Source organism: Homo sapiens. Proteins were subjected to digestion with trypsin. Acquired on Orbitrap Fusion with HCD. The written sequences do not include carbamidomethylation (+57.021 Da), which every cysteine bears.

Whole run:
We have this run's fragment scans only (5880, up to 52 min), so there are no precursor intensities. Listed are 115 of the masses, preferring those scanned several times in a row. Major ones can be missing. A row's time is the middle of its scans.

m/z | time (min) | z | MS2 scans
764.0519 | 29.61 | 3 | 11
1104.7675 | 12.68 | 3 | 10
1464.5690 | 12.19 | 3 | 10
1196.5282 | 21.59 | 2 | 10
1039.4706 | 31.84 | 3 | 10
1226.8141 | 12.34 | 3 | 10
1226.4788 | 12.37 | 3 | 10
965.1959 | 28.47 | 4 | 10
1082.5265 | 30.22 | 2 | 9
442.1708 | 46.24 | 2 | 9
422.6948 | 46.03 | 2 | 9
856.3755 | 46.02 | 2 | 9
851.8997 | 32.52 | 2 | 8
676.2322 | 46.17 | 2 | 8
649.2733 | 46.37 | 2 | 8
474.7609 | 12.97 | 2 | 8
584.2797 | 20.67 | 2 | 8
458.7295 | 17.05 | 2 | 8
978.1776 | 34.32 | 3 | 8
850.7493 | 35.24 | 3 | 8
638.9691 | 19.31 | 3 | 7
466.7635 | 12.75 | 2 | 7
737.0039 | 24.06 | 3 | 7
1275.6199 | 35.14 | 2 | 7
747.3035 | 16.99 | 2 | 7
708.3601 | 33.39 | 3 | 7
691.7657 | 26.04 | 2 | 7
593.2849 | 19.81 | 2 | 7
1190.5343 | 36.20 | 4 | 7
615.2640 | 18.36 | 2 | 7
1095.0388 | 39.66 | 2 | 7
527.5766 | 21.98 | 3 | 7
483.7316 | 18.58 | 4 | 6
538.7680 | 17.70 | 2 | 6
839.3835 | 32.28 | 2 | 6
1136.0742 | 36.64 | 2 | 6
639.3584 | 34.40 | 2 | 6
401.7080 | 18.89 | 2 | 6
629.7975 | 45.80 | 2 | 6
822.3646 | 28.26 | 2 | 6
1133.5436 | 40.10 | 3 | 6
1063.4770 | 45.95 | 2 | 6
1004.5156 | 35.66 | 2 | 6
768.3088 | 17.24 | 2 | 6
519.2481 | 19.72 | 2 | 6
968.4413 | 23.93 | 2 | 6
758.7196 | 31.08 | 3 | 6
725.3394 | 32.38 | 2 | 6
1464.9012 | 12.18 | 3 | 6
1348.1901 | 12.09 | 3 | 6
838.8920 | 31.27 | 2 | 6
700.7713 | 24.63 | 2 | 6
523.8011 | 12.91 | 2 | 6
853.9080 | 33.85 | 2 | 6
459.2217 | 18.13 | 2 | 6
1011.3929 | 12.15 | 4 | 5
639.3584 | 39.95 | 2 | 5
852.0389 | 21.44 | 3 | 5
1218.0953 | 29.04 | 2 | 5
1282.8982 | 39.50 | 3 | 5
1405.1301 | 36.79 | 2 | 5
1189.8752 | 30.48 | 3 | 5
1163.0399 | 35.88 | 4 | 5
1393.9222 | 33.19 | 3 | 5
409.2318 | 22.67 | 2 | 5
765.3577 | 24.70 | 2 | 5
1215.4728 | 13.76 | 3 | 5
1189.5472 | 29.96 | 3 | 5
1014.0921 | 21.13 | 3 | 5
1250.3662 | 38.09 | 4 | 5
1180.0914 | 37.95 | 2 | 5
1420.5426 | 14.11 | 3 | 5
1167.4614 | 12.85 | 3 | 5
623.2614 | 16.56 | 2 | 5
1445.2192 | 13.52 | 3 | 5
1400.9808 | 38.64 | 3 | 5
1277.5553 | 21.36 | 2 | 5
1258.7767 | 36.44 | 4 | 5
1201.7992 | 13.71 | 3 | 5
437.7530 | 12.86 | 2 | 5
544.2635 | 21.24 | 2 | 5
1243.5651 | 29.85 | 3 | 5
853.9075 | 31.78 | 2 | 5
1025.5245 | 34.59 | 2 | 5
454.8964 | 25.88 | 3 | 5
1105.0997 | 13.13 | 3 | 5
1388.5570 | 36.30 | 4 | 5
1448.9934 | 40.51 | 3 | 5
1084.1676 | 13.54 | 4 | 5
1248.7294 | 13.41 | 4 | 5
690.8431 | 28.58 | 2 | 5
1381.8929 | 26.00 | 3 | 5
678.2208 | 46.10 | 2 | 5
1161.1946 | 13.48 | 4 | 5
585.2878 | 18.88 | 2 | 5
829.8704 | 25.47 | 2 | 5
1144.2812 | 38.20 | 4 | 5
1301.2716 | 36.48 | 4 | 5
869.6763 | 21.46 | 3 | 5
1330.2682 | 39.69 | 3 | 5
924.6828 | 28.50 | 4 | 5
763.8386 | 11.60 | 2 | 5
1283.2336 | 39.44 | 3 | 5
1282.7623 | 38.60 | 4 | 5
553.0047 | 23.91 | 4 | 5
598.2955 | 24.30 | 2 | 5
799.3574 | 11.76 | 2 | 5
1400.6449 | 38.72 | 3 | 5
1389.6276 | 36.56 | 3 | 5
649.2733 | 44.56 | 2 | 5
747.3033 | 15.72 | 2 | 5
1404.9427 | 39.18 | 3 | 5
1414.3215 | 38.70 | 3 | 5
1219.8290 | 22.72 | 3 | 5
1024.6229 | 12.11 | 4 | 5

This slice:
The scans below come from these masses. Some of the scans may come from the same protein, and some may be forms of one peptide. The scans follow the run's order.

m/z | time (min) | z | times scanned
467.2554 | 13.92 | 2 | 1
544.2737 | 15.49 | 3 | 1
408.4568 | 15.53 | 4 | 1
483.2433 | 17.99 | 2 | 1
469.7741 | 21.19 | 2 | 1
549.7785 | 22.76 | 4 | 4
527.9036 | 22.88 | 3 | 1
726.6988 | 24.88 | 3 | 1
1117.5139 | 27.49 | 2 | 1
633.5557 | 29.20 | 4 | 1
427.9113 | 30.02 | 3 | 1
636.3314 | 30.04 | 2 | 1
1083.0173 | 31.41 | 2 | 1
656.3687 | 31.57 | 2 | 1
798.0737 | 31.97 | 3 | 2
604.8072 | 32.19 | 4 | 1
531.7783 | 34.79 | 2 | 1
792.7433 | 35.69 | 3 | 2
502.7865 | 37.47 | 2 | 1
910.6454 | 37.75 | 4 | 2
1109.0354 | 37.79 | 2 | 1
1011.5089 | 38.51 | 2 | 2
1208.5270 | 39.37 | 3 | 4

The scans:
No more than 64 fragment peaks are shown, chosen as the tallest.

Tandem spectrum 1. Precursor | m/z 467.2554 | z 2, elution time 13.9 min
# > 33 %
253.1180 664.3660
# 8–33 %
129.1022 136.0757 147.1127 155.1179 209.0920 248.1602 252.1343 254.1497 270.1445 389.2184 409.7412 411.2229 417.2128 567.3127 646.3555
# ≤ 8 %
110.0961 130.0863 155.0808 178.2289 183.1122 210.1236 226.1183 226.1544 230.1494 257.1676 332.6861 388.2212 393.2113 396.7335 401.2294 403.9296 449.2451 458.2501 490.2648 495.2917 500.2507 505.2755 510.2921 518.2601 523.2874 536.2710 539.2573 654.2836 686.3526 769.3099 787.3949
Peak identities: 147.1127 (y1 +K), 664.3660 (y5), 332.6861 (y5²⁺), 155.1179 (b1 +(+26.02)-K), 270.1445 (b2 +D), 787.3949 (b6), 129.1022 (y1-H2O), 130.0863 (y1-NH3), 646.3555 (y5-H2O), 252.1343 (b2-H2O), 253.1180 (b2-NH3), 458.2501 (prec-H2O²⁺), 389.2184 (internal IFQ), 518.2601 (internal IFQE)
First choice: (+26.02)-KDIFQEK
Estimated confidence: uncertain, 55%

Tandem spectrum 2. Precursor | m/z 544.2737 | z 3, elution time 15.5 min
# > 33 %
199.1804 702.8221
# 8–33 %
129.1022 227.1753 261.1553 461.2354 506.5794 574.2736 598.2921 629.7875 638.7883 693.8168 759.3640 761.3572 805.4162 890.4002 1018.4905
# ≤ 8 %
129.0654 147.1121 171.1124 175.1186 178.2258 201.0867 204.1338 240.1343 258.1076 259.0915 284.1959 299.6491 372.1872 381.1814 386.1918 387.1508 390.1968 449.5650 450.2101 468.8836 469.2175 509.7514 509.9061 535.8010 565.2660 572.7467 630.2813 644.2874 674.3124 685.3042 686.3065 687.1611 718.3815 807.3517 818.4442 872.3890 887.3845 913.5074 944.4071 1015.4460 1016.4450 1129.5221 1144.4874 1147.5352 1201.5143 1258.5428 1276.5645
Peak identities: 147.1121 (y1 +K), 204.1338 (y2 +G), 261.1553 (y3 +G), 390.1968 (y4 +E), 461.2354 (y5 +A), 598.2921 (y6 +H), 299.6491 (y6²⁺), 761.3572 (y7 +Y), 381.1814 (y7²⁺), 890.4002 (y8 +E), 1018.4905 (y9 +K), 509.7514 (y9²⁺), 1147.5352 (y10 +E), 574.2736 (y10²⁺), 1276.5645 (y11 +E), 638.7883 (y11²⁺), 674.3124 (y12²⁺ +A), 702.8221 (y13²⁺ +G), 468.8836 (y13³⁺), 759.3640 (y14²⁺ +L), 506.5794 (y14³⁺), 227.1753 (b2 +LL), 284.1959 (b3 +G), 129.1022 (y1-H2O), 372.1872 (y4-H2O), 872.3890 (y8-H2O), 1129.5221 (y10-H2O), 565.2660 (y10-H2O²⁺), 629.7875 (y11-H2O²⁺), 630.2813 (y11-NH3²⁺), 693.8168 (y13-H2O²⁺), 199.1804 (a2), 129.0654 (internal GA), 171.1124 (internal LG), 201.0867 (internal AE), 258.1076 (internal GAE), 259.0915 (internal EE), 387.1508 (internal GAEE), 469.2175 (y13³⁺ isotope)
First choice: LLGAEEKEYHAEGGK
Estimated confidence: secure, 99%

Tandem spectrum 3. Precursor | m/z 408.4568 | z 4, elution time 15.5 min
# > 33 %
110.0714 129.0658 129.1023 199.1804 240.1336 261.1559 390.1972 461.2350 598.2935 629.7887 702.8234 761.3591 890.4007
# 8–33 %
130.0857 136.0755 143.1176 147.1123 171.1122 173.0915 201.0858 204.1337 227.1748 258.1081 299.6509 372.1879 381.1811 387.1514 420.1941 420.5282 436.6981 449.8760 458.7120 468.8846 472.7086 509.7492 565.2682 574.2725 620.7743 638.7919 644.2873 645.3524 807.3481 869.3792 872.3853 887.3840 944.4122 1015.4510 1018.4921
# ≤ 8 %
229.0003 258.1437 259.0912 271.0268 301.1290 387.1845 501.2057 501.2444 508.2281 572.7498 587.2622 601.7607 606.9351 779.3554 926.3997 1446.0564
The same neutral mass as scan 2, in a different charge state and at about the same time. Shared peaks include that scan's y7²⁺, y8, y9, y9²⁺, y10²⁺, y11²⁺, y13²⁺ and y13³⁺.
Peak identities: 147.1123 (y1 +K), 204.1337 (y2 +G), 261.1559 (y3 +G), 390.1972 (y4 +E), 461.2350 (y5 +A), 598.2935 (y6 +H), 299.6509 (y6²⁺), 761.3591 (y7 +Y), 381.1811 (y7²⁺), 890.4007 (y8 +E), 1018.4921 (y9 +K), 509.7492 (y9²⁺), 574.2725 (y10²⁺ +E), 638.7919 (y11²⁺ +E), 449.8760 (y12³⁺ +A), 702.8234 (y13²⁺ +G), 468.8846 (y13³⁺), 227.1748 (b2 +LL), 129.1023 (y1-H2O), 130.0857 (y1-NH3), 372.1879 (y4-H2O), 872.3853 (y8-H2O), 436.6981 (y8-H2O²⁺), 565.2682 (y10-H2O²⁺), 629.7887 (y11-H2O²⁺), 199.1804 (a2), 129.0658 (internal GA), 143.1176 (internal LG-CO), 171.1122 (internal LG), 173.0915 (internal AE-CO), 201.0858 (internal AE), 240.1336 (internal EK-H2O), 258.1081 (internal GAE), 258.1437 (internal EK), 259.0912 (internal EE), 301.1290 (internal YH), 387.1514 (internal GAEE), 387.1845 (internal EEK), 501.2057 (internal EYHA), 110.0714 (imm H), 136.0755 (imm Y)
First choice: LLGAEEKEYHAEGGK
Estimated confidence: secure, 99%

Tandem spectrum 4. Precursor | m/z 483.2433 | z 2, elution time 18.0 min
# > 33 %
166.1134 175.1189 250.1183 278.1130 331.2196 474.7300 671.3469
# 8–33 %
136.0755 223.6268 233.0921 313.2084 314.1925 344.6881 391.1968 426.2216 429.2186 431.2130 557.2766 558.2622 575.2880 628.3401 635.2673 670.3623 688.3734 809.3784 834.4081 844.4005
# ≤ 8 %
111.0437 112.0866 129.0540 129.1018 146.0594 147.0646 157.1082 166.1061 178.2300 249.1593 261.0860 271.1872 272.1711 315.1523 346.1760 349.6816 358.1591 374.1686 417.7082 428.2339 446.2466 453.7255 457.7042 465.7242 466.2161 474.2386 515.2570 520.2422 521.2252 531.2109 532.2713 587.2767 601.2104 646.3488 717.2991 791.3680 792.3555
Peak identities: 175.1189 (y1 +R), 331.2196 (y2 +R), 446.2466 (y3 +D), 575.2880 (y4 +E), 688.3734 (y5 +L), 344.6881 (y5²⁺), 426.2216 (y6²⁺ +Y), 278.1130 (b2 +NY), 391.1968 (b3 +L), 520.2422 (b4 +E), 635.2673 (b5 +D), 791.3680 (b6 +R), 157.1082 (y1-H2O), 313.2084 (y2-H2O), 314.1925 (y2-NH3), 428.2339 (y3-H2O), 429.2186 (y3-NH3), 557.2766 (y4-H2O), 558.2622 (y4-NH3), 670.3623 (y5-H2O), 671.3469 (y5-NH3), 834.4081 (y6-NH3), 417.7082 (y6-NH3²⁺), 261.0860 (b2-NH3), 374.1686 (b3-NH3), 250.1183 (a2), 474.2386 (prec-H2O²⁺), 474.7300 (prec-NH3²⁺), 358.1591 (internal LED), 521.2252 (internal YLED), 112.0866 (imm R-NH3), 136.0755 (imm Y)
First choice: NYLEDRR
Estimated confidence: secure, 99%

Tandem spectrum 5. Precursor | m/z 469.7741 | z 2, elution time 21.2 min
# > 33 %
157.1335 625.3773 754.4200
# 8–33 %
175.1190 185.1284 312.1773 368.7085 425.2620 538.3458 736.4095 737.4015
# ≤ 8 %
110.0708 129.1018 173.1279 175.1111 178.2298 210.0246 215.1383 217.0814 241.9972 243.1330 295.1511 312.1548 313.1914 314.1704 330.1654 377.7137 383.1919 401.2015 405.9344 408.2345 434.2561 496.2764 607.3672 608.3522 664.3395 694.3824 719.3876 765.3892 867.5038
Peak identities: 175.1190 (y1 +R), 312.1773 (y2 +H), 425.2620 (y3 +L), 538.3458 (y4 +I), 625.3773 (y5 +S), 313.1914 (y5²⁺), 754.4200 (y6 +E), 377.7137 (y6²⁺), 867.5038 (y7 +L), 434.2561 (y7²⁺), 185.1284 (b2 +AL), 314.1704 (b3 +E), 401.2015 (b4 +S), 295.1511 (y2-NH3), 408.2345 (y3-NH3), 607.3672 (y5-H2O), 608.3522 (y5-NH3), 736.4095 (y6-H2O), 368.7085 (y6-H2O²⁺), 383.1919 (b4-H2O), 496.2764 (b5-H2O), 157.1335 (a2), 215.1383 (internal LE-CO), 217.0814 (internal ES), 243.1330 (internal LE), 312.1548 (internal LES-H2O), 330.1654 (internal LES), 110.0708 (imm H)
First choice: ALESILHR
Estimated confidence: secure, 99%

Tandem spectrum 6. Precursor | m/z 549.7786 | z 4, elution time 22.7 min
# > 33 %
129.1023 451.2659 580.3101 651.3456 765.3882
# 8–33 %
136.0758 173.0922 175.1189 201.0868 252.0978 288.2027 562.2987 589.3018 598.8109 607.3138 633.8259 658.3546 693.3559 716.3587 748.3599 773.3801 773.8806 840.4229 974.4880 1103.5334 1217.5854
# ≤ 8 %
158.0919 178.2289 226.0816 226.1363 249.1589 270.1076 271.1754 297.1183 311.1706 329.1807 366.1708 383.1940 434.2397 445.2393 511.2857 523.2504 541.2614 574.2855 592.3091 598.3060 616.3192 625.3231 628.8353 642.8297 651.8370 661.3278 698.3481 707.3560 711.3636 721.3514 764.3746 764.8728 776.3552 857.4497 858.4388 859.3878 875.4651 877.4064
Peak identities: 175.1189 (y1 +R), 288.2027 (y2 +L), 451.2659 (y3 +Y), 226.1363 (y3²⁺), 580.3101 (y4 +E), 651.3456 (y5 +A), 765.3882 (y6 +N), 383.1940 (y6²⁺), 201.0868 (b2 +EA), 329.1807 (b3 +K), 541.2614 (b5 +PN(+0.98)), 711.3636 (b7 +GI), 858.4388 (b8 +F), 616.3192 (b12²⁺), 651.8370 (b13²⁺ +A), 716.3587 (b14²⁺ +E), 773.3801 (b15²⁺ +N), 158.0919 (y1-NH3), 271.1754 (y2-NH3), 434.2397 (y3-NH3), 562.2987 (y4-H2O), 748.3599 (y6-NH3), 877.4064 (y7-NH3), 661.3278 (y12-NH3²⁺), 311.1706 (b3-H2O), 523.2504 (b5-H2O), 693.3559 (b7-H2O), 840.4229 (b8-H2O), 607.3138 (b12-H2O²⁺), 642.8297 (b13-H2O²⁺), 707.3560 (b14-H2O²⁺), 764.3746 (b15-H2O²⁺), 764.8728 (b15-NH3²⁺), 173.0922 (a2), 270.1076 (internal PN(+0.98)G), 658.3546 (internal PN(+0.98)GIFK), 136.0758 (imm Y), 773.8806 (b15²⁺ isotope)
First choice: EAKPN(+0.98)GIFKGSTAENAEYLR
Estimated confidence: secure, 98%

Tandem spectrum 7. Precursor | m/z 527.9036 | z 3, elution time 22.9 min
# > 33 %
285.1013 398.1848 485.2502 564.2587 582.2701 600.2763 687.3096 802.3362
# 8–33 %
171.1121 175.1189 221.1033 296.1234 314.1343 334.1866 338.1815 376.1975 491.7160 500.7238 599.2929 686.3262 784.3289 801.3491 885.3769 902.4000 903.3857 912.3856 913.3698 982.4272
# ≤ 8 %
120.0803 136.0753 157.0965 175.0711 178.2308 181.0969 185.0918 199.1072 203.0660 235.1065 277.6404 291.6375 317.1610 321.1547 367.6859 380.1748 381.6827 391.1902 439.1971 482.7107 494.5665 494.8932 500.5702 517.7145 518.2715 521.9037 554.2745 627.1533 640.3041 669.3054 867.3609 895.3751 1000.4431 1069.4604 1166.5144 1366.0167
Peak identities: 175.1189 (y1 +R), 338.1815 (y2 +Y), 485.2502 (y3 +F), 600.2763 (y4 +N(+0.98)), 687.3096 (y5 +S), 802.3362 (y6 +D), 903.3857 (y7 +T), 1000.4431 (y8 +P), 500.7238 (y8²⁺), 285.1013 (b2 +M(+15.99)H), 398.1848 (b3 +L), 582.2701 (b5 +PS), 291.6375 (b5²⁺), 982.4272 (b9), 491.7160 (b9²⁺), 321.1547 (y2-NH3), 784.3289 (y6-H2O), 885.3769 (y7-H2O), 1069.4604 (y9-H2O), 1166.5144 (y10-H2O), 640.3041 (y11-H2O²⁺), 221.1033 (b2-CH4SO), 334.1866 (b3-CH4SO), 380.1748 (b3-H2O), 518.2715 (b5-CH4SO), 564.2587 (b5-H2O), 381.6827 (b7-H2O²⁺), 439.1971 (b8-H2O²⁺), 482.7107 (b9-H2O²⁺), 554.2745 (a5), 521.9037 (prec-H2O³⁺), 157.0965 (internal PS-CO), 171.1121 (internal PT-CO), 175.0711 (internal DS-CO), 181.0969 (internal PT-H2O), 185.0918 (internal PS), 199.1072 (internal PT), 203.0660 (internal DS), 296.1234 (internal PTD-H2O), 314.1343 (internal PTD), 120.0803 (imm F), 136.0753 (imm Y)
First choice: M(+15.99)HLPSPTDSN(+0.98)FYR
Estimated confidence: probable, 95%

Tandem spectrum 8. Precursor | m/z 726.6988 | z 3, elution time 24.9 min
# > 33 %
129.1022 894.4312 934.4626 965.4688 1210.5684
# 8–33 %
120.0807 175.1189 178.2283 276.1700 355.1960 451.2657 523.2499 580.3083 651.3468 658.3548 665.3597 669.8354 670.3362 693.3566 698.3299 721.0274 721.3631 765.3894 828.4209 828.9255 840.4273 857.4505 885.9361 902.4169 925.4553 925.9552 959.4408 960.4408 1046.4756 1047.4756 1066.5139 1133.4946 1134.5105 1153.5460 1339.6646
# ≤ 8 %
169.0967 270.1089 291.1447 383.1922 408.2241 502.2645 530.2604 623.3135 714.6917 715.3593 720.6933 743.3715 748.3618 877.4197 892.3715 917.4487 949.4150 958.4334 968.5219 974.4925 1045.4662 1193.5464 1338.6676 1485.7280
Relative to scan 6, the neutral mass is about 18.01 Da lighter. Shared peaks include scan 6's y1, y3, y4, y5 and y6. Moved by the same mass: scan 6's b5 to 523.2499, b7 to 693.3566, b8 to 840.4273.
Peak identities: 175.1189 (y1 +R), 451.2657 (y3 +YL), 580.3083 (y4 +E), 651.3468 (y5 +A), 765.3894 (y6 +N), 894.4312 (y7 +E), 965.4688 (y8 +A), 1066.5139 (y9 +T), 1153.5460 (y10 +S), 1210.5684 (y11 +G), 1338.6676 (y12 +K), 669.8354 (y12²⁺), 1485.7280 (y13 +F), 743.3715 (y13²⁺), 828.4209 (y15²⁺ +GI), 925.4553 (y17²⁺ +PN(-17.03)), 523.2499 (b5), 693.3566 (b7 +GI), 840.4273 (b8 +F), 968.5219 (b9 +K), 748.3618 (y6-NH3), 1193.5464 (y11-NH3), 408.2241 (b4-H2O), 665.3597 (a7), 720.6933 (prec-H2O³⁺), 721.0274 (prec-NH3³⁺), 276.1700 (internal FK), 120.0807 (imm F), 670.3362 (y12²⁺ isotope), 721.3631 (prec-NH3³⁺ isotope), 828.9255 (y15²⁺ isotope), 925.9552 (y17²⁺ isotope), 1339.6646 (y12 isotope)
First choice: EAKPN(-17.03)GIFKGSTAENAEYLR
Estimated confidence: favoured, 75%

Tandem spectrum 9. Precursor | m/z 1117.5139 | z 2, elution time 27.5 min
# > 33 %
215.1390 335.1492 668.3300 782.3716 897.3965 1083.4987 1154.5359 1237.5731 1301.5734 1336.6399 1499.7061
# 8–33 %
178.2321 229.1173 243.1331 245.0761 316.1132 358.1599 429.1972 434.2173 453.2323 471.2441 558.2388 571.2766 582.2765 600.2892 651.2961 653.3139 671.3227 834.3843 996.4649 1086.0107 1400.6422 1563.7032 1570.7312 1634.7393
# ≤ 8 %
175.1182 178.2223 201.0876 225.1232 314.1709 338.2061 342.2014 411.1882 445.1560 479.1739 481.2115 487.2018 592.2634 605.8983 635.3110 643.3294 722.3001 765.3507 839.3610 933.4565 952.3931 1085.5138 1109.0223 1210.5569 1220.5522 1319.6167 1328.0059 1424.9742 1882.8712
Peak identities: 175.1182 (y1 +R), 335.1492 (y2 +C), 434.2173 (y3 +V), 571.2766 (y4 +H), 668.3300 (y5 +P), 782.3716 (y6 +N), 897.3965 (y7 +D), 996.4649 (y8 +V), 1083.4987 (y9 +S), 1154.5359 (y10 +A), 1301.5734 (y11 +M(+15.99)), 651.2961 (y11²⁺), 1400.6422 (y12 +V), 1563.7032 (y13 +Y), 1634.7393 (y14 +A), 243.1331 (b2 +EI), 471.2441 (b4 +LD), 600.2892 (b5 +E), 671.3227 (b6 +A), 834.3843 (b7 +Y), 933.4565 (b8 +V), 765.3507 (y6-NH3), 1237.5731 (y11-CH4SO), 1336.6399 (y12-CH4SO), 1499.7061 (y13-CH4SO), 1570.7312 (y14-CH4SO), 225.1232 (b2-H2O), 338.2061 (b3-H2O), 453.2323 (b4-H2O), 582.2765 (b5-H2O), 653.3139 (b6-H2O), 1220.5522 (b11-H2O), 1319.6167 (b12-H2O), 215.1390 (a2), 643.3294 (a6), 1085.5138 (prec-CH4SO²⁺), 201.0876 (internal EA), 229.1173 (internal LD), 245.0761 (internal DE), 316.1132 (internal DEA), 342.2014 (internal ILD), 358.1599 (internal LDE), 429.1972 (internal LDEA), 479.1739 (internal DEAY), 481.2115 (internal AYVM(+15.99))
First choice: EILDEAYVM(+15.99)ASVDNPHVCR
Estimated confidence: secure, 99%

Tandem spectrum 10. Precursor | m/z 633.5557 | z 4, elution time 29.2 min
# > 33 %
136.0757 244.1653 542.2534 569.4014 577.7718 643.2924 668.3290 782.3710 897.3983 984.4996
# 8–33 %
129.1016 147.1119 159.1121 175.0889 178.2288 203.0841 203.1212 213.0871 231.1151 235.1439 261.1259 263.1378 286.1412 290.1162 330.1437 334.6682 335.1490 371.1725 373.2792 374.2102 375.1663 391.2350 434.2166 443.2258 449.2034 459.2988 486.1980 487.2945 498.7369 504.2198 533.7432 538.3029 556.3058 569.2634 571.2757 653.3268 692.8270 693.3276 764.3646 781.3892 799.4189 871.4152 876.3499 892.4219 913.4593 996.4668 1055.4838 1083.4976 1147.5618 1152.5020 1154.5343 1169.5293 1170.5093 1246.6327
Relative to scan 9, the neutral mass is about 297.18 Da heavier. Shared peaks include that scan's y3, y4, y5, y6, y7, y8, y9 and y10.
Peak identities: 335.1490 (y2 +CR), 434.2166 (y3 +V), 571.2757 (y4 +H), 286.1412 (y4²⁺), 668.3290 (y5 +P), 334.6682 (y5²⁺), 782.3710 (y6 +N), 897.3983 (y7 +D), 449.2034 (y7²⁺), 996.4668 (y8 +V), 498.7369 (y8²⁺), 1083.4976 (y9 +S), 542.2534 (y9²⁺), 1154.5343 (y10 +A), 577.7718 (y10²⁺), 643.2924 (y11²⁺ +M), 692.8270 (y12²⁺ +V), 443.2258 (b4), 556.3058 (b5 +I), 913.4593 (b8 +LDE), 984.4996 (b9 +A), 1147.5618 (b10 +Y), 1246.6327 (b11 +V), 533.7432 (y9-NH3²⁺), 569.2634 (y10-NH3²⁺), 538.3029 (b5-H2O), 175.0889 (internal MA-CO), 203.0841 (internal MA), 203.1212 (internal VM-CO), 231.1151 (internal VM), 235.1439 (internal YV-CO), 263.1378 (internal YV), 290.1162 (internal MAS), 136.0757 (imm Y), 693.3276 (y12²⁺ isotope)
First choice: ANKEILDEAYVMASVDNPHVCR
Estimated confidence: secure, 99%

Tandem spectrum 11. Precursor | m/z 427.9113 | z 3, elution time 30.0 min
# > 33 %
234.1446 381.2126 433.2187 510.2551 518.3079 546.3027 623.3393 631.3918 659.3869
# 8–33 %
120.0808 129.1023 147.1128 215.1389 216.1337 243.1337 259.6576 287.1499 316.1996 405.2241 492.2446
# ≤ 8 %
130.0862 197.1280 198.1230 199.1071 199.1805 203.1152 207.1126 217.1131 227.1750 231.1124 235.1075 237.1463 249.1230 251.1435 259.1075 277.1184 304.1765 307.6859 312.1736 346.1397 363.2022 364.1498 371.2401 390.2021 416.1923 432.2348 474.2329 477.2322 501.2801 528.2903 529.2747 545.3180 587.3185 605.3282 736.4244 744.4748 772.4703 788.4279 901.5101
Peak identities: 147.1128 (y1 +K), 234.1446 (y2 +S), 381.2126 (y3 +F), 510.2551 (y4 +E), 623.3393 (y5 +I), 312.1736 (y5²⁺), 736.4244 (y6 +I), 304.1765 (b2 +FR), 433.2187 (b3 +E), 217.1131 (b3²⁺), 546.3027 (b4 +L), 659.3869 (b5 +I), 772.4703 (b6 +I), 901.5101 (b7 +E), 129.1023 (y1-H2O), 130.0862 (y1-NH3), 216.1337 (y2-H2O), 363.2022 (y3-H2O), 492.2446 (y4-H2O), 605.3282 (y5-H2O), 287.1499 (b2-NH3), 416.1923 (b3-NH3), 528.2903 (b4-H2O), 529.2747 (b4-NH3), 405.2241 (a3), 518.3079 (a4), 631.3918 (a5), 744.4748 (a6), 199.1805 (internal LI-CO), 207.1126 (internal FS-CO), 215.1389 (internal EL-CO), 227.1750 (internal LI), 235.1075 (internal FS), 243.1337 (internal EL), 249.1230 (internal EF-CO), 259.1075 (internal EF-H2O), 277.1184 (internal EF), 346.1397 (internal EFS-H2O), 364.1498 (internal EFS), 390.2021 (internal IEF), 477.2322 (internal IEFS), 120.0808 (imm F)
First choice: FRELIIEFSK
Estimated confidence: secure, 99%

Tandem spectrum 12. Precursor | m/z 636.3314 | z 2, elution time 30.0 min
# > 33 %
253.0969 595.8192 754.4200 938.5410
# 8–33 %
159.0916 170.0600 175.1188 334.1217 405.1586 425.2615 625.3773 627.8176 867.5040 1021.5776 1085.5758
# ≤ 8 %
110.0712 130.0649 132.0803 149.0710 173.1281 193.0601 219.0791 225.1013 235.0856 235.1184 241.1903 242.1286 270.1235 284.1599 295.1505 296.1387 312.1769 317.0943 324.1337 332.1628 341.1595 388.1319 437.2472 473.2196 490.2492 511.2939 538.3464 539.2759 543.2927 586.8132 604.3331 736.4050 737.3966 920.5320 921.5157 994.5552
Compared with scan 5, the neutral mass is about 333.11 Da heavier. Recurring here: that scan's y1, y2, y3, y4, y5, y6 and y7.
Peak identities: 175.1188 (y1 +R), 312.1769 (y2 +H), 425.2615 (y3 +L), 538.3464 (y4 +I), 625.3773 (y5 +S), 754.4200 (y6 +E), 867.5040 (y7 +L), 938.5410 (y8 +A), 1085.5758 (y9 +M(+15.99)), 543.2927 (y9²⁺), 334.1217 (b2 +WM(+15.99)), 405.1586 (b3 +A), 295.1505 (y2-NH3), 736.4050 (y6-H2O), 737.3966 (y6-NH3), 920.5320 (y8-H2O), 921.5157 (y8-NH3), 1021.5776 (y9-CH4SO), 511.2939 (y9-CH4SO²⁺), 270.1235 (b2-CH4SO), 341.1595 (b3-CH4SO), 604.3331 (prec-CH4SO²⁺), 627.8176 (prec-NH3²⁺), 219.0791 (internal M(+15.99)A), 332.1628 (internal M(+15.99)AL), 110.0712 (imm H), 159.0916 (imm W)
First choice: WM(+15.99)ALESILHR
Estimated confidence: secure, 99%

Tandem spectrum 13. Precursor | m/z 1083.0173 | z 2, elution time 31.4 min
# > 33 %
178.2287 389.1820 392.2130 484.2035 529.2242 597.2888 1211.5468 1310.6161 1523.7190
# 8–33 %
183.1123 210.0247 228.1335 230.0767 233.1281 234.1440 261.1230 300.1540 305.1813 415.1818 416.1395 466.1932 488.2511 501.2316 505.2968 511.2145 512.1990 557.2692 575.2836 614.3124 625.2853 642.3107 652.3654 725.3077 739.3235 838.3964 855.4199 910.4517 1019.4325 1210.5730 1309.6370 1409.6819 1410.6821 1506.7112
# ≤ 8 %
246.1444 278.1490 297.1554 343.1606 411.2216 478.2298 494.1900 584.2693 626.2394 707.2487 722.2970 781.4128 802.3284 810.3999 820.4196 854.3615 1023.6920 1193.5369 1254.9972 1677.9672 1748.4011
Peak identities: 234.1440 (y2 +SK), 305.1813 (y3 +A), 392.2130 (y4 +S), 505.2968 (y5 +I), 652.3654 (y6 +F), 781.4128 (y7 +Q(+0.98)), 910.4517 (y8 +E), 1211.5468 (y11 +EGN(+0.98)), 1310.6161 (y12 +V), 1409.6819 (y13 +V), 1523.7190 (y14 +N), 300.1540 (b3 +LGE), 415.1818 (b4 +D), 529.2242 (b5 +N), 642.3107 (b6 +I), 855.4199 (b8 +NV), 1193.5369 (y11-H2O), 810.3999 (y15-NH3²⁺), 511.2145 (b5-H2O), 512.1990 (b5-NH3), 625.2853 (b6-NH3), 739.3235 (b7-NH3), 838.3964 (b8-NH3), 501.2316 (a5), 614.3124 (a6), 228.1335 (internal NI), 230.0767 (internal DN), 343.1606 (internal DNI), 416.1395 (internal GEDN), 1410.6821 (y13 isotope)
First choice: LGEDNINVVEGN(+0.98)EQ(+0.98)FISASK
Estimated confidence: probable, 95%

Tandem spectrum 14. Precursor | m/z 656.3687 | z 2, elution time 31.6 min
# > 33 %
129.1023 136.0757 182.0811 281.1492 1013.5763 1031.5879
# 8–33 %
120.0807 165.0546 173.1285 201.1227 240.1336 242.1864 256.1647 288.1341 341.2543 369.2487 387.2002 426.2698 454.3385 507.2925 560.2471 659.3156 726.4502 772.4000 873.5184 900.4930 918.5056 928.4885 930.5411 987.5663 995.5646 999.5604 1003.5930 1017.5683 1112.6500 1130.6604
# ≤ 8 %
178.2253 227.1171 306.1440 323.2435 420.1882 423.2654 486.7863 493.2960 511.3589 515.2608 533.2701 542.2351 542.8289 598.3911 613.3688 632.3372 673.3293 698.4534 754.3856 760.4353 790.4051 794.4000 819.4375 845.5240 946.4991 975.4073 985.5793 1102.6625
Peak identities: 182.0811 (y1 +Y), 281.1492 (y2 +V), 242.1864 (b2 +IK), 341.2543 (b3 +V), 454.3385 (b4 +L), 511.3589 (b5 +G), 598.3911 (b6 +S), 726.4502 (b8 +GA), 873.5184 (b9 +F), 930.5411 (b10 +G), 1031.5879 (b11 +T), 1130.6604 (b12 +V), 323.2435 (b3-H2O), 1013.5763 (b11-H2O), 507.2925 (b11-H2O²⁺), 1112.6500 (b12-H2O), 698.4534 (a8), 845.5240 (a9), 1003.5930 (a11), 1102.6625 (a12), 173.1285 (internal TV-CO), 201.1227 (internal TV), 288.1341 (internal FGT-H2O), 306.1440 (internal FGT), 120.0807 (imm F), 136.0757 (imm Y)
First choice: IKVLGSGAFGTVY
Estimated confidence: secure, 99%

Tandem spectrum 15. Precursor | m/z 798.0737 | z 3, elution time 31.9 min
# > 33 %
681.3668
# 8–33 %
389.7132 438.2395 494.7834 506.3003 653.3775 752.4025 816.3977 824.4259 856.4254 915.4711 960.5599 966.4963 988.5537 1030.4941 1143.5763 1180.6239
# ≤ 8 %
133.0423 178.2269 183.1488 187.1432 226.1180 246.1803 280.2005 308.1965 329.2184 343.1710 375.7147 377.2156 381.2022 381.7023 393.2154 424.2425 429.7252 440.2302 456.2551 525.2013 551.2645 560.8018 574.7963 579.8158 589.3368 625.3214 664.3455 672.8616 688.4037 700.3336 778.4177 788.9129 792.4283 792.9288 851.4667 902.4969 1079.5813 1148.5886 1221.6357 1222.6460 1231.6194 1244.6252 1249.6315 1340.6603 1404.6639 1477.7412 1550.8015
Peak identities: 246.1803 (y2 +VK), 393.2154 (y3 +M(+15.99)), 506.3003 (y4 +I), 816.3977 (y6 +YM(+15.99)), 915.4711 (y7 +V), 1030.4941 (y8 +D), 1143.5763 (y9 +I), 1244.6252 (y10 +T), 1404.6639 (y11 +C), 856.4254 (y14²⁺ +PPI), 343.1710 (b3 +GER), 456.2551 (b4 +L), 681.3668 (b6 +PQ), 778.4177 (b7 +P), 389.7132 (b7²⁺), 438.2395 (b8²⁺ +P), 988.5537 (b9 +I), 494.7834 (b9²⁺), 1148.5886 (b10 +C), 574.7963 (b10²⁺), 1249.6315 (b11 +T), 625.3214 (b11²⁺), 1477.7412 (b13 +ID), 788.9129 (b14²⁺ +V), 329.2184 (y3-CH4SO), 589.3368 (y5-CH4SO), 752.4025 (y6-CH4SO), 851.4667 (y7-CH4SO), 966.4963 (y8-CH4SO), 1079.5813 (y9-CH4SO), 1180.6239 (y10-CH4SO), 1340.6603 (y11-CH4SO), 1550.8015 (y13-CH4SO), 824.4259 (y14-CH4SO²⁺), 664.3455 (b6-NH3), 381.2022 (b7-NH3²⁺), 429.7252 (b8-NH3²⁺), 1231.6194 (b11-H2O), 672.8616 (b12-H2O²⁺), 960.5599 (a9), 1221.6357 (a11), 226.1180 (internal PQ), 308.1965 (internal PPI), 525.2013 (internal DVYM(+15.99)), 700.3336 (internal PICTID), 133.0423 (imm C(cam)), 1222.6460 (a11 isotope)
First choice: GERLPQPPICTIDVYM(+15.99)IM(+15.99)VK
Estimated confidence: secure, 99%

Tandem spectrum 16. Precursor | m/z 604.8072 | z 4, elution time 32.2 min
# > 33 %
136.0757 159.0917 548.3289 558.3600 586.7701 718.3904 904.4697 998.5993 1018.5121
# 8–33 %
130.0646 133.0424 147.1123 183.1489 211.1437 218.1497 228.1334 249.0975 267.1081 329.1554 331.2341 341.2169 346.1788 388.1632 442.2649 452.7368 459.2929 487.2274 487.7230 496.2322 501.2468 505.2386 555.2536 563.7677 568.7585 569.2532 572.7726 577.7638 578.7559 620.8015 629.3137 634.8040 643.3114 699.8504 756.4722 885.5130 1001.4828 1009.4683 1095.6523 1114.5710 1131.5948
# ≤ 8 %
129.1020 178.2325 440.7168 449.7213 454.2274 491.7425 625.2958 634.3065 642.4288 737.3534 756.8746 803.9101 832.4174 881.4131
Peak identities: 147.1123 (y1 +K), 218.1497 (y2 +A), 331.2341 (y3 +I), 459.2929 (y4 +Q), 558.3600 (y5 +V), 718.3904 (y6 +C), 904.4697 (y7 +W), 452.7368 (y7²⁺), 1018.5121 (y8 +N), 1131.5948 (y9 +L), 267.1081 (b2 +EH), 737.3534 (b6), 881.4131 (b8 +GS), 1009.4683 (b9 +Q), 505.2386 (b9²⁺), 586.7701 (b10²⁺ +Y), 643.3114 (b11²⁺ +L), 699.8504 (b12²⁺ +L), 756.8746 (b13²⁺ +N), 129.1020 (y1-H2O), 442.2649 (y4-NH3), 1001.4828 (y8-NH3), 501.2468 (y8-NH3²⁺), 1114.5710 (y9-NH3), 249.0975 (b2-H2O), 496.2322 (b9-H2O²⁺), 577.7638 (b10-H2O²⁺), 634.3065 (b11-H2O²⁺), 634.8040 (b11-NH3²⁺), 228.1334 (internal NI), 341.2169 (internal LLN), 388.1632 (internal CVQ), 133.0424 (imm C(cam)), 136.0757 (imm Y), 159.0917 (imm W)
First choice: EHKDNIGSQYLLNWCVQIAK
Estimated confidence: secure, 99%

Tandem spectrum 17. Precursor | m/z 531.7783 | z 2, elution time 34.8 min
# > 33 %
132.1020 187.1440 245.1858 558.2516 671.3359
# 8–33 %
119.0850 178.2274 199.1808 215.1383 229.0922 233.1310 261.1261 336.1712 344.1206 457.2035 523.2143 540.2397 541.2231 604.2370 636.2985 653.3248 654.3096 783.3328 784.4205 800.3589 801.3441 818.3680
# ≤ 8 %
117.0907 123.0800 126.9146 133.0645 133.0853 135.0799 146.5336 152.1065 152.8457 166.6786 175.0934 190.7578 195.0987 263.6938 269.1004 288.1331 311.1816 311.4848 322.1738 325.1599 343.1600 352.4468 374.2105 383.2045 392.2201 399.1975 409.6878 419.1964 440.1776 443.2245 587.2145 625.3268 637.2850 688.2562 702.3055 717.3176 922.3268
Peak identities: 132.1020 (y1 +I), 245.1858 (y2 +L), 392.2201 (y3 +M(+15.99)), 215.1383 (b2 +TL), 443.2245 (b4 +NN), 558.2516 (b5 +D), 671.3359 (b6 +I), 818.3680 (b7 +M(+15.99)), 374.2105 (y3-H2O), 784.4205 (y7-CH4SO), 540.2397 (b5-H2O), 541.2231 (b5-NH3), 653.3248 (b6-H2O), 654.3096 (b6-NH3), 800.3589 (b7-H2O), 801.3441 (b7-NH3), 187.1440 (a2), 229.0922 (internal NN), 233.1310 (internal IM(+15.99)-CO), 261.1261 (internal IM(+15.99)), 343.1600 (internal NDI), 344.1206 (internal NND), 457.2035 (internal LNND)
First choice: TLNNDIM(+15.99)LI
Estimated confidence: secure, 99%

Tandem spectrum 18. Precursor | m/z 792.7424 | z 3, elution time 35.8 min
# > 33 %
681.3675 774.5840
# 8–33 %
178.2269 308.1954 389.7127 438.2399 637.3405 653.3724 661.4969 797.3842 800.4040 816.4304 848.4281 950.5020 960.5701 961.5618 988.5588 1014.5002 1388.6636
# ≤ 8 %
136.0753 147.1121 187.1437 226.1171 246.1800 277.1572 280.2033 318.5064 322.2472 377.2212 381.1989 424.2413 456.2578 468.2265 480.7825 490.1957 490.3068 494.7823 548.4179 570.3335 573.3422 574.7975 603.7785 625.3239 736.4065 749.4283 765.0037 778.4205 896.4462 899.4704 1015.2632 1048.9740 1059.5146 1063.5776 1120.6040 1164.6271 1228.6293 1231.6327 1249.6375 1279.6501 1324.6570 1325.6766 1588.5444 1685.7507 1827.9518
Against scan 15, the neutral mass is about 15.99 Da lighter. Recurring here: that scan's b7²⁺, b8²⁺, b9, b9²⁺, b10²⁺, b11, b11²⁺ and y2. Shifted by that mass: that scan's y3 to 377.2212, y4 to 490.3068, y6 to 800.4040, y7 to 899.4704, y8 to 1014.5002.
Peak identities: 147.1121 (y1 +K), 246.1800 (y2 +V), 377.2212 (y3 +M), 490.3068 (y4 +I), 637.3405 (y5 +M(+15.99)), 800.4040 (y6 +Y), 899.4704 (y7 +V), 1014.5002 (y8 +D), 1228.6293 (y10 +TI), 1388.6636 (y11 +C), 848.4281 (y14²⁺ +PPI), 456.2578 (b4), 277.1572 (b5²⁺ +P), 681.3675 (b6 +Q), 778.4205 (b7 +P), 389.7127 (b7²⁺), 438.2399 (b8²⁺ +P), 988.5588 (b9 +I), 494.7823 (b9²⁺), 574.7975 (b10²⁺ +C), 1249.6375 (b11 +T), 625.3239 (b11²⁺), 573.3422 (y5-CH4SO), 736.4065 (y6-CH4SO), 950.5020 (y8-CH4SO), 1063.5776 (y9-CH4SO), 1164.6271 (y10-CH4SO), 1324.6570 (y11-CH4SO), 816.4304 (y14-CH4SO²⁺), 381.1989 (b7-NH3²⁺), 1231.6327 (b11-H2O), 653.3724 (a6), 226.1171 (internal PQ), 308.1954 (internal PPI), 468.2265 (internal PPIC), 490.1957 (internal CTID), 136.0753 (imm Y)
First choice: GERLPQPPICTIDVYM(+15.99)IMVK
Estimated confidence: secure, 99%

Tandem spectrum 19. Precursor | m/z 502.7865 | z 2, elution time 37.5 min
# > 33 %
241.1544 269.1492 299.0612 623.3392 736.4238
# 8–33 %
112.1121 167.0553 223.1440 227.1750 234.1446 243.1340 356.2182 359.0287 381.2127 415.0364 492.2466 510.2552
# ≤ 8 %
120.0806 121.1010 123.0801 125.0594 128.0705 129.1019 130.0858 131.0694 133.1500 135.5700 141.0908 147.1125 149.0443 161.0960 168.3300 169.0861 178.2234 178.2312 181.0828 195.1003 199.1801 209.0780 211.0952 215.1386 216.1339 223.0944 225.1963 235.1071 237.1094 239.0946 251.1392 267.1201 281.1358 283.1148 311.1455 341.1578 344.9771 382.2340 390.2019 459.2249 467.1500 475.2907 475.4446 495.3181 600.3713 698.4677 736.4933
Against scan 11, this peptide measures about 277.15 Da lighter. Recurring here: scan 11's y1, y2, y3, y4, y5 and y6. Moved by the same mass: scan 11's b4 to 269.1492 (b2 here), b5 to 382.2340 (b3 here), b6 to 495.3181 (b4 here).
Peak identities: 147.1125 (y1 +K), 234.1446 (y2 +S), 381.2127 (y3 +F), 510.2552 (y4 +E), 623.3392 (y5 +I), 736.4238 (y6 +I), 269.1492 (b2 +(+26.02)-EL), 382.2340 (b3 +I), 495.3181 (b4 +I), 129.1019 (y1-H2O), 130.0858 (y1-NH3), 216.1339 (y2-H2O), 492.2466 (y4-H2O), 251.1392 (b2-H2O), 128.0705 (a1), 241.1544 (a2), 199.1801 (internal LI-CO), 215.1386 (internal IE-CO), 227.1750 (internal LI), 235.1071 (internal FS), 243.1340 (internal IE), 356.2182 (internal IIE), 390.2019 (internal IEF), 120.0806 (imm F)
First choice: (+26.02)-ELIIEFSK
Estimated confidence: probable, 90%

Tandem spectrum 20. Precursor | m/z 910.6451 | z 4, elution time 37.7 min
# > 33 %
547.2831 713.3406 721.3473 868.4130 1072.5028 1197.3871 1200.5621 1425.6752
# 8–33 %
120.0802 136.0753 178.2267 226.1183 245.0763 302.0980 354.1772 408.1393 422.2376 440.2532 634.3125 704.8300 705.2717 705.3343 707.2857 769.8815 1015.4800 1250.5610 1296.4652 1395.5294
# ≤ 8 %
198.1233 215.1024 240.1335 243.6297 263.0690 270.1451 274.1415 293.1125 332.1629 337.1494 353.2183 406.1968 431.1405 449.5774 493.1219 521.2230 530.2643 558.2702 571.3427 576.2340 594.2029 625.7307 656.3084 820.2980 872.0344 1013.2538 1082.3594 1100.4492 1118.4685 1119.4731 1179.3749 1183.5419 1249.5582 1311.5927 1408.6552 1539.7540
Peak identities: 547.2831 (y5), 274.1415 (y5²⁺), 634.3125 (y6 +S), 721.3473 (y7 +S), 868.4130 (y8 +F), 1015.4800 (y9 +F), 1072.5028 (y10 +G), 1200.5621 (y11 +Q), 1425.6752 (y13 +PQ), 713.3406 (y13²⁺), 769.8815 (y14²⁺ +I), 332.1629 (b3 +ALM(+15.99)), 576.2340 (b5 +DE), 705.2717 (b6 +E), 820.2980 (b7 +D), 1082.3594 (b9 +M(+15.99)D), 1197.3871 (b10 +D), 1296.4652 (b11 +V), 1395.5294 (b12 +V), 1183.5419 (y11-NH3), 1311.5927 (y12-NH3), 656.3084 (y12-NH3²⁺), 1408.6552 (y13-NH3), 704.8300 (y13-NH3²⁺), 1179.3749 (b10-H2O), 198.1233 (internal PQ-CO), 215.1024 (internal DV), 226.1183 (internal PQ), 245.0763 (internal DE), 263.0690 (internal M(+15.99)D), 293.1125 (internal EY), 302.0980 (internal DAD), 354.1772 (internal PQQ), 406.1968 (internal EYL), 408.1393 (internal DEY), 431.1405 (internal DADE), 493.1219 (internal DM(+15.99)DD), 521.2230 (internal DEYL), 705.3343 (internal PQQGFF), 120.0802 (imm F), 136.0753 (imm Y)
First choice: ALM(+15.99)DEEDM(+15.99)DDVVDADEYLIPQQGFFSSPSTSR
Estimated confidence: secure, 99%

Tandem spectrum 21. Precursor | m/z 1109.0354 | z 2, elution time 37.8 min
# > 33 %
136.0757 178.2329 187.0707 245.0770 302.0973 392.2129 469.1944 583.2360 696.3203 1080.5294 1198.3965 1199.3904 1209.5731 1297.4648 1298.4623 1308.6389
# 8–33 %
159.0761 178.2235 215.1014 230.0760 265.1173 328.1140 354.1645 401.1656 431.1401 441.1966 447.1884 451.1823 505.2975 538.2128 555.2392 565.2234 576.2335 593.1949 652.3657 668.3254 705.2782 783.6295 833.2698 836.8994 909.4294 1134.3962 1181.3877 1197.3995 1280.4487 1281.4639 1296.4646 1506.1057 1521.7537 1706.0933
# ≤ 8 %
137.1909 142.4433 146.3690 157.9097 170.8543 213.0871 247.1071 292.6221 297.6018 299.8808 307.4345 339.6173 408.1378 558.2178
Peak identities: 1080.5294 (y8), 1308.6389 (y10 +EV), 1521.7537 (y12 +GR), 696.3203 (b7), 909.4294 (b9 +GR), 668.3254 (a7), 136.0757 (imm Y)
First choice: (-17.03)-QDIDLGAGREVFDYSHRQK
Estimated confidence: uncertain, 45%
Alternatives: SSPHSPWSAASSWTSRRSSR (outside chance, 20%)
Different peptides fit this precursor.

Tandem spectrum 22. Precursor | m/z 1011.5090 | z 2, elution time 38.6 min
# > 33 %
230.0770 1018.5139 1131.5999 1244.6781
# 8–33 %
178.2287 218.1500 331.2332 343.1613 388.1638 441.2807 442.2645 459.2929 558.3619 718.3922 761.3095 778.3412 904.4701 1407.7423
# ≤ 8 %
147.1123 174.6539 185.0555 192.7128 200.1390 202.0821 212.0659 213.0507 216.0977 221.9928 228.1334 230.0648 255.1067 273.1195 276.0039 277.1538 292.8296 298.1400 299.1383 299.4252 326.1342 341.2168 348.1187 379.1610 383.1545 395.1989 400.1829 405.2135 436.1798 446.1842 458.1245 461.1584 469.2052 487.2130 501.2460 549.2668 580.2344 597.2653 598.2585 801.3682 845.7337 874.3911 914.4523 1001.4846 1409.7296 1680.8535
Against scan 16, the neutral mass is about 394.20 Da lighter. The peaks in common include that scan's y2, y3, y4, y5, y6, y7, y8 and y9. Shifted by that mass: that scan's b6 to 343.1613 (b3 here), b8 to 487.2130 (b5 here).
Peak identities: 147.1123 (y1 +K), 218.1500 (y2 +A), 331.2332 (y3 +I), 459.2929 (y4 +Q), 558.3619 (y5 +V), 718.3922 (y6 +C), 904.4701 (y7 +W), 1018.5139 (y8 +N), 1131.5999 (y9 +L), 1244.6781 (y10 +L), 1407.7423 (y11 +Y), 230.0770 (b2 +DN), 343.1613 (b3 +I), 400.1829 (b4 +G), 487.2130 (b5 +S), 778.3412 (b7 +QY), 200.1390 (y2-H2O), 441.2807 (y4-H2O), 442.2645 (y4-NH3), 1001.4846 (y8-NH3), 501.2460 (y8-NH3²⁺), 212.0659 (b2-H2O), 213.0507 (b2-NH3), 326.1342 (b3-NH3), 383.1545 (b4-NH3), 469.2052 (b5-H2O), 597.2653 (b6-H2O), 761.3095 (b7-NH3), 874.3911 (b8-NH3), 202.0821 (a2), 216.0977 (internal SQ), 228.1334 (internal NI), 255.1067 (internal GSQ-H2O), 273.1195 (internal GSQ), 277.1538 (internal YL), 341.2168 (internal LLN), 379.1610 (internal SQY), 388.1638 (internal CVQ), 405.2135 (internal QYL), 436.1798 (internal GSQY), 446.1842 (internal WCV), 461.1584 (internal NWC)
First choice: DNIGSQYLLNWCVQIAK
Estimated confidence: secure, 99%

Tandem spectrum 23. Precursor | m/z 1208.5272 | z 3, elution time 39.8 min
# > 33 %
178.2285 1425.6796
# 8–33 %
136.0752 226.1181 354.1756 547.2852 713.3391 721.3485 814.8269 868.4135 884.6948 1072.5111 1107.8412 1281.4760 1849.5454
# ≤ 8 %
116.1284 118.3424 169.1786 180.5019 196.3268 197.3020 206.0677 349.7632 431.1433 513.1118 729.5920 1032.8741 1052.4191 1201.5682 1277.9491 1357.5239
Peak identities: 547.2852 (y5), 721.3485 (y7 +SS), 868.4135 (y8 +F), 1072.5111 (y10 +GF), 1425.6796 (y13 +PQQ), 713.3391 (y13²⁺), 226.1181 (internal PQ), 354.1756 (internal PQQ), 431.1433 (internal DADE), 136.0752 (imm Y)
First choice: ALM(+15.99)DEEDMDDVVDADEYLIPQQGFFSSPSTSR
Estimated confidence: outside chance, 30%
Alternatives: ALMDEEDM(+15.99)DDVVDADEYLIPQQGFFSSPSTSR (outside chance, 30%)
The site of the modification is ambiguous.

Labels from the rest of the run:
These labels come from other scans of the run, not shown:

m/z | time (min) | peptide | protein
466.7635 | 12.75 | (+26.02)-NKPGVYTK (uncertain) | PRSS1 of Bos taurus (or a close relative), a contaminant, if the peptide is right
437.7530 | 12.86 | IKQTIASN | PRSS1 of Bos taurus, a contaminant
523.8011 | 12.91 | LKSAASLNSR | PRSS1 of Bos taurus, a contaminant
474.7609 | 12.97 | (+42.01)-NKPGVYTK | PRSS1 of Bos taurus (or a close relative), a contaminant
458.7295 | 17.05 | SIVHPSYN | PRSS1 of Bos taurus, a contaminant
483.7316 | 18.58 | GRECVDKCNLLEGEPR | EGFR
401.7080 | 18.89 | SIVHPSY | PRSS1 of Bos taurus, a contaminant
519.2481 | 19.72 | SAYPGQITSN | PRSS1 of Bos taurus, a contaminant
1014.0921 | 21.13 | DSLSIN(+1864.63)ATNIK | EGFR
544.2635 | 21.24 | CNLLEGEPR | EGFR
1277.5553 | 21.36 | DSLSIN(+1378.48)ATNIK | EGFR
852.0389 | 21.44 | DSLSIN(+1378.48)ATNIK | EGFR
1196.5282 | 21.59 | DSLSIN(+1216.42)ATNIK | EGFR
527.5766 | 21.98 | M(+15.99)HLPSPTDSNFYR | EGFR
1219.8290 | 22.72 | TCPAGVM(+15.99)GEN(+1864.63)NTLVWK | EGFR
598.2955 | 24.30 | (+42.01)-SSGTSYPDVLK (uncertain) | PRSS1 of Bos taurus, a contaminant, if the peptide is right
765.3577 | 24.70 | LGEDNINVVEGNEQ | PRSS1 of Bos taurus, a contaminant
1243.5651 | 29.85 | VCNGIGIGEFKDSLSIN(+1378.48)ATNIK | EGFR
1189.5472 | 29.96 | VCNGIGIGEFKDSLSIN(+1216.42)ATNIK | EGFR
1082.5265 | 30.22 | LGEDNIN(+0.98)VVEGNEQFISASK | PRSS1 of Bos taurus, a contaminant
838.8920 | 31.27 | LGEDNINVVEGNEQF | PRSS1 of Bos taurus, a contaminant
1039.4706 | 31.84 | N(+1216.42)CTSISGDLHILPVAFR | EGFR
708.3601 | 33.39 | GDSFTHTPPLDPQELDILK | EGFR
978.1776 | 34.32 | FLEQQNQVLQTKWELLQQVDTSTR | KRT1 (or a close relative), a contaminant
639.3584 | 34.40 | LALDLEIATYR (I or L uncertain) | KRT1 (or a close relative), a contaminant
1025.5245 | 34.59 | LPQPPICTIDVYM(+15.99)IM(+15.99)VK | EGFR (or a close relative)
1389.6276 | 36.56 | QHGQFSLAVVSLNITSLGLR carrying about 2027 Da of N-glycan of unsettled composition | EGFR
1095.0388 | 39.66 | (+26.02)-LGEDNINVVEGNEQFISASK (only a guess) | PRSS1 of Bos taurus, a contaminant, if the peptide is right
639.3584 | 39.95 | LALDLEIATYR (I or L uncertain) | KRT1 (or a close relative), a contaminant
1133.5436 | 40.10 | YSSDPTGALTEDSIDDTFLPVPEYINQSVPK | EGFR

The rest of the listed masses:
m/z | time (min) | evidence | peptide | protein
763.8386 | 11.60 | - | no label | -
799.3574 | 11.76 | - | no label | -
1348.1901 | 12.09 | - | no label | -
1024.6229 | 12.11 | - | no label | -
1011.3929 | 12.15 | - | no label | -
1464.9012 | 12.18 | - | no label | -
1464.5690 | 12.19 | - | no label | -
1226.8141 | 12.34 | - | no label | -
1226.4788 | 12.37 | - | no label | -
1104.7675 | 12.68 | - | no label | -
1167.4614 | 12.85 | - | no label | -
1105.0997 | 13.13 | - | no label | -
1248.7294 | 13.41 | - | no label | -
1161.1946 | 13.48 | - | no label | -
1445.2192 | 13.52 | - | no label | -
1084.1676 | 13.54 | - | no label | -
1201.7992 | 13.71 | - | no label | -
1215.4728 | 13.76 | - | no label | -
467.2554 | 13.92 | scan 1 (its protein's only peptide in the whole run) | (+26.02)-KDIFQEK (uncertain) | GNAT3, if the peptide is right (rests on one peptide)
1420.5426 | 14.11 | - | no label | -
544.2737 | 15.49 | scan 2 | LLGAEEKEYHAEGGK | EGFR
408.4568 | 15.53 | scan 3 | LLGAEEKEYHAEGGK | EGFR
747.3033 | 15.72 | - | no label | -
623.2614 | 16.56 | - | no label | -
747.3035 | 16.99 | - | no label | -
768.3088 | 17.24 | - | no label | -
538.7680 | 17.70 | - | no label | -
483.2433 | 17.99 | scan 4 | NYLEDRR | EGFR
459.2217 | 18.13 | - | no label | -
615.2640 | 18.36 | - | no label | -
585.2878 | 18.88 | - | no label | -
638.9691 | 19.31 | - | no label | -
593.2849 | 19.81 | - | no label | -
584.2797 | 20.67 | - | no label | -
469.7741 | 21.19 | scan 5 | ALESILHR | EGFR
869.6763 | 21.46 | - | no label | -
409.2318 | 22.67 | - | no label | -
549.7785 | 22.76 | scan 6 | EAKPN(+0.98)GIFKGSTAENAEYLR | EGFR
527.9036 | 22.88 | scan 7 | M(+15.99)HLPSPTDSN(+0.98)FYR | EGFR
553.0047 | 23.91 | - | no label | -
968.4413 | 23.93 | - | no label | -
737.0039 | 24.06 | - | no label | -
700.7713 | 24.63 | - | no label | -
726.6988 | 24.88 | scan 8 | EAKPN(-17.03)GIFKGSTAENAEYLR (uncertain) | EGFR, if the peptide is right
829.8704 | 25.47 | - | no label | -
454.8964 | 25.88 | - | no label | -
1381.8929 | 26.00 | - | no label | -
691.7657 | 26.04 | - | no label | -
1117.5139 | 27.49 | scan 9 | EILDEAYVM(+15.99)ASVDNPHVCR | EGFR
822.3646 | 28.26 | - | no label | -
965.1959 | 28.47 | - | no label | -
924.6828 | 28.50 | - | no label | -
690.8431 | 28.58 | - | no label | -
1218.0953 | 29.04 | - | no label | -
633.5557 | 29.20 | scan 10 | ANKEILDEAYVMASVDNPHVCR | EGFR
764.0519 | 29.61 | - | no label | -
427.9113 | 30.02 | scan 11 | FRELIIEFSK | EGFR
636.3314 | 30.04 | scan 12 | WM(+15.99)ALESILHR | EGFR
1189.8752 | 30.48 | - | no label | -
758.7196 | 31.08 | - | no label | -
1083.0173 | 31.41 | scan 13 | LGEDNINVVEGN(+0.98)EQ(+0.98)FISASK | PRSS1 of Bos taurus, a contaminant
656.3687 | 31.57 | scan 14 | IKVLGSGAFGTVY | EGFR
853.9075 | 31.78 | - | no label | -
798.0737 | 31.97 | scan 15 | GERLPQPPICTIDVYM(+15.99)IM(+15.99)VK | EGFR (or a close relative)
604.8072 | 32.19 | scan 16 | EHKDNIGSQYLLNWCVQIAK | EGFR
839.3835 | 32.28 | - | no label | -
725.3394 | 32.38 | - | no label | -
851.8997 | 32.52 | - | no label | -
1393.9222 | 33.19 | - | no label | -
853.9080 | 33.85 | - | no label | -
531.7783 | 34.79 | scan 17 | TLNNDIM(+15.99)LI | PRSS1 of Bos taurus, a contaminant
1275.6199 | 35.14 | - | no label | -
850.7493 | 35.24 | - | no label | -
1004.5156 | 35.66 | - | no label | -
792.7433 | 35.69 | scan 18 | GERLPQPPICTIDVYM(+15.99)IMVK | EGFR (or a close relative)
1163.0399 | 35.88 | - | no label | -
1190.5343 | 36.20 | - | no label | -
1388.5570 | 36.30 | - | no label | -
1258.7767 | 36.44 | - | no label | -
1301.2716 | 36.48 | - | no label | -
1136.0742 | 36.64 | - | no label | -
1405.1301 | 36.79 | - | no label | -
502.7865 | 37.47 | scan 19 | (+26.02)-ELIIEFSK | EGFR
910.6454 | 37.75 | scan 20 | ALM(+15.99)DEEDM(+15.99)DDVVDADEYLIPQQGFFSSPSTSR | EGFR
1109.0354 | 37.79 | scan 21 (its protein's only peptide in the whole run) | (-17.03)-QDIDLGAGREVFDYSHRQK (only a guess) | NFE2L1, if the peptide is right (rests on one peptide)
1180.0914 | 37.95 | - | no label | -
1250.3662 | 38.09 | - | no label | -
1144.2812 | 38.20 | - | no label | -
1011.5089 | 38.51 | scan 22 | DNIGSQYLLNWCVQIAK | EGFR
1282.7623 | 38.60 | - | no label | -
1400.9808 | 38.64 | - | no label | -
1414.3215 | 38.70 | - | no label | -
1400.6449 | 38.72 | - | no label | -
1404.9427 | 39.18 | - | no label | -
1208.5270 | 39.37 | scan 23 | ALM(+15.99)DEEDMDDVVDADEYLIPQQGFFSSPSTSR (only a guess) | EGFR, if the peptide is right
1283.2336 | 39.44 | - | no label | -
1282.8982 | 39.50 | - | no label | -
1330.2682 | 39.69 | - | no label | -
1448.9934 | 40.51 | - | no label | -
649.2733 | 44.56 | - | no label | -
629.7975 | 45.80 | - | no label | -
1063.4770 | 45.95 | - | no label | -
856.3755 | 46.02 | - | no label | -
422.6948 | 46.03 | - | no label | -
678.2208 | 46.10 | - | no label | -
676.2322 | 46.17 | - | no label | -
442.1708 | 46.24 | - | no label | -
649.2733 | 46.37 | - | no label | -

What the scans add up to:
- Scans 2, 3, 4, 5, 6, 7, 9, 10, 11, 12, 14, 15, 16, 18, 19, 20 and 22: 15 peptides of Epidermal growth factor receptor (EGFR, P00533). These scans cover residues 715-727, 755-776, 804-823, 826-832, 861-875, 880-889, 930-949, 961-970, 987-1031 and 1180-1199 of its 1210 residues. 1 of the peptides could also come from a close relative. Scans 8 and 23 may belong here too.
- Scans 13 and 17: 2 peptides of Serine protease 1 (PRSS1, P00760, Bos taurus), a common contaminant. These scans cover residues 73-92 and 103-111 of its 246 residues.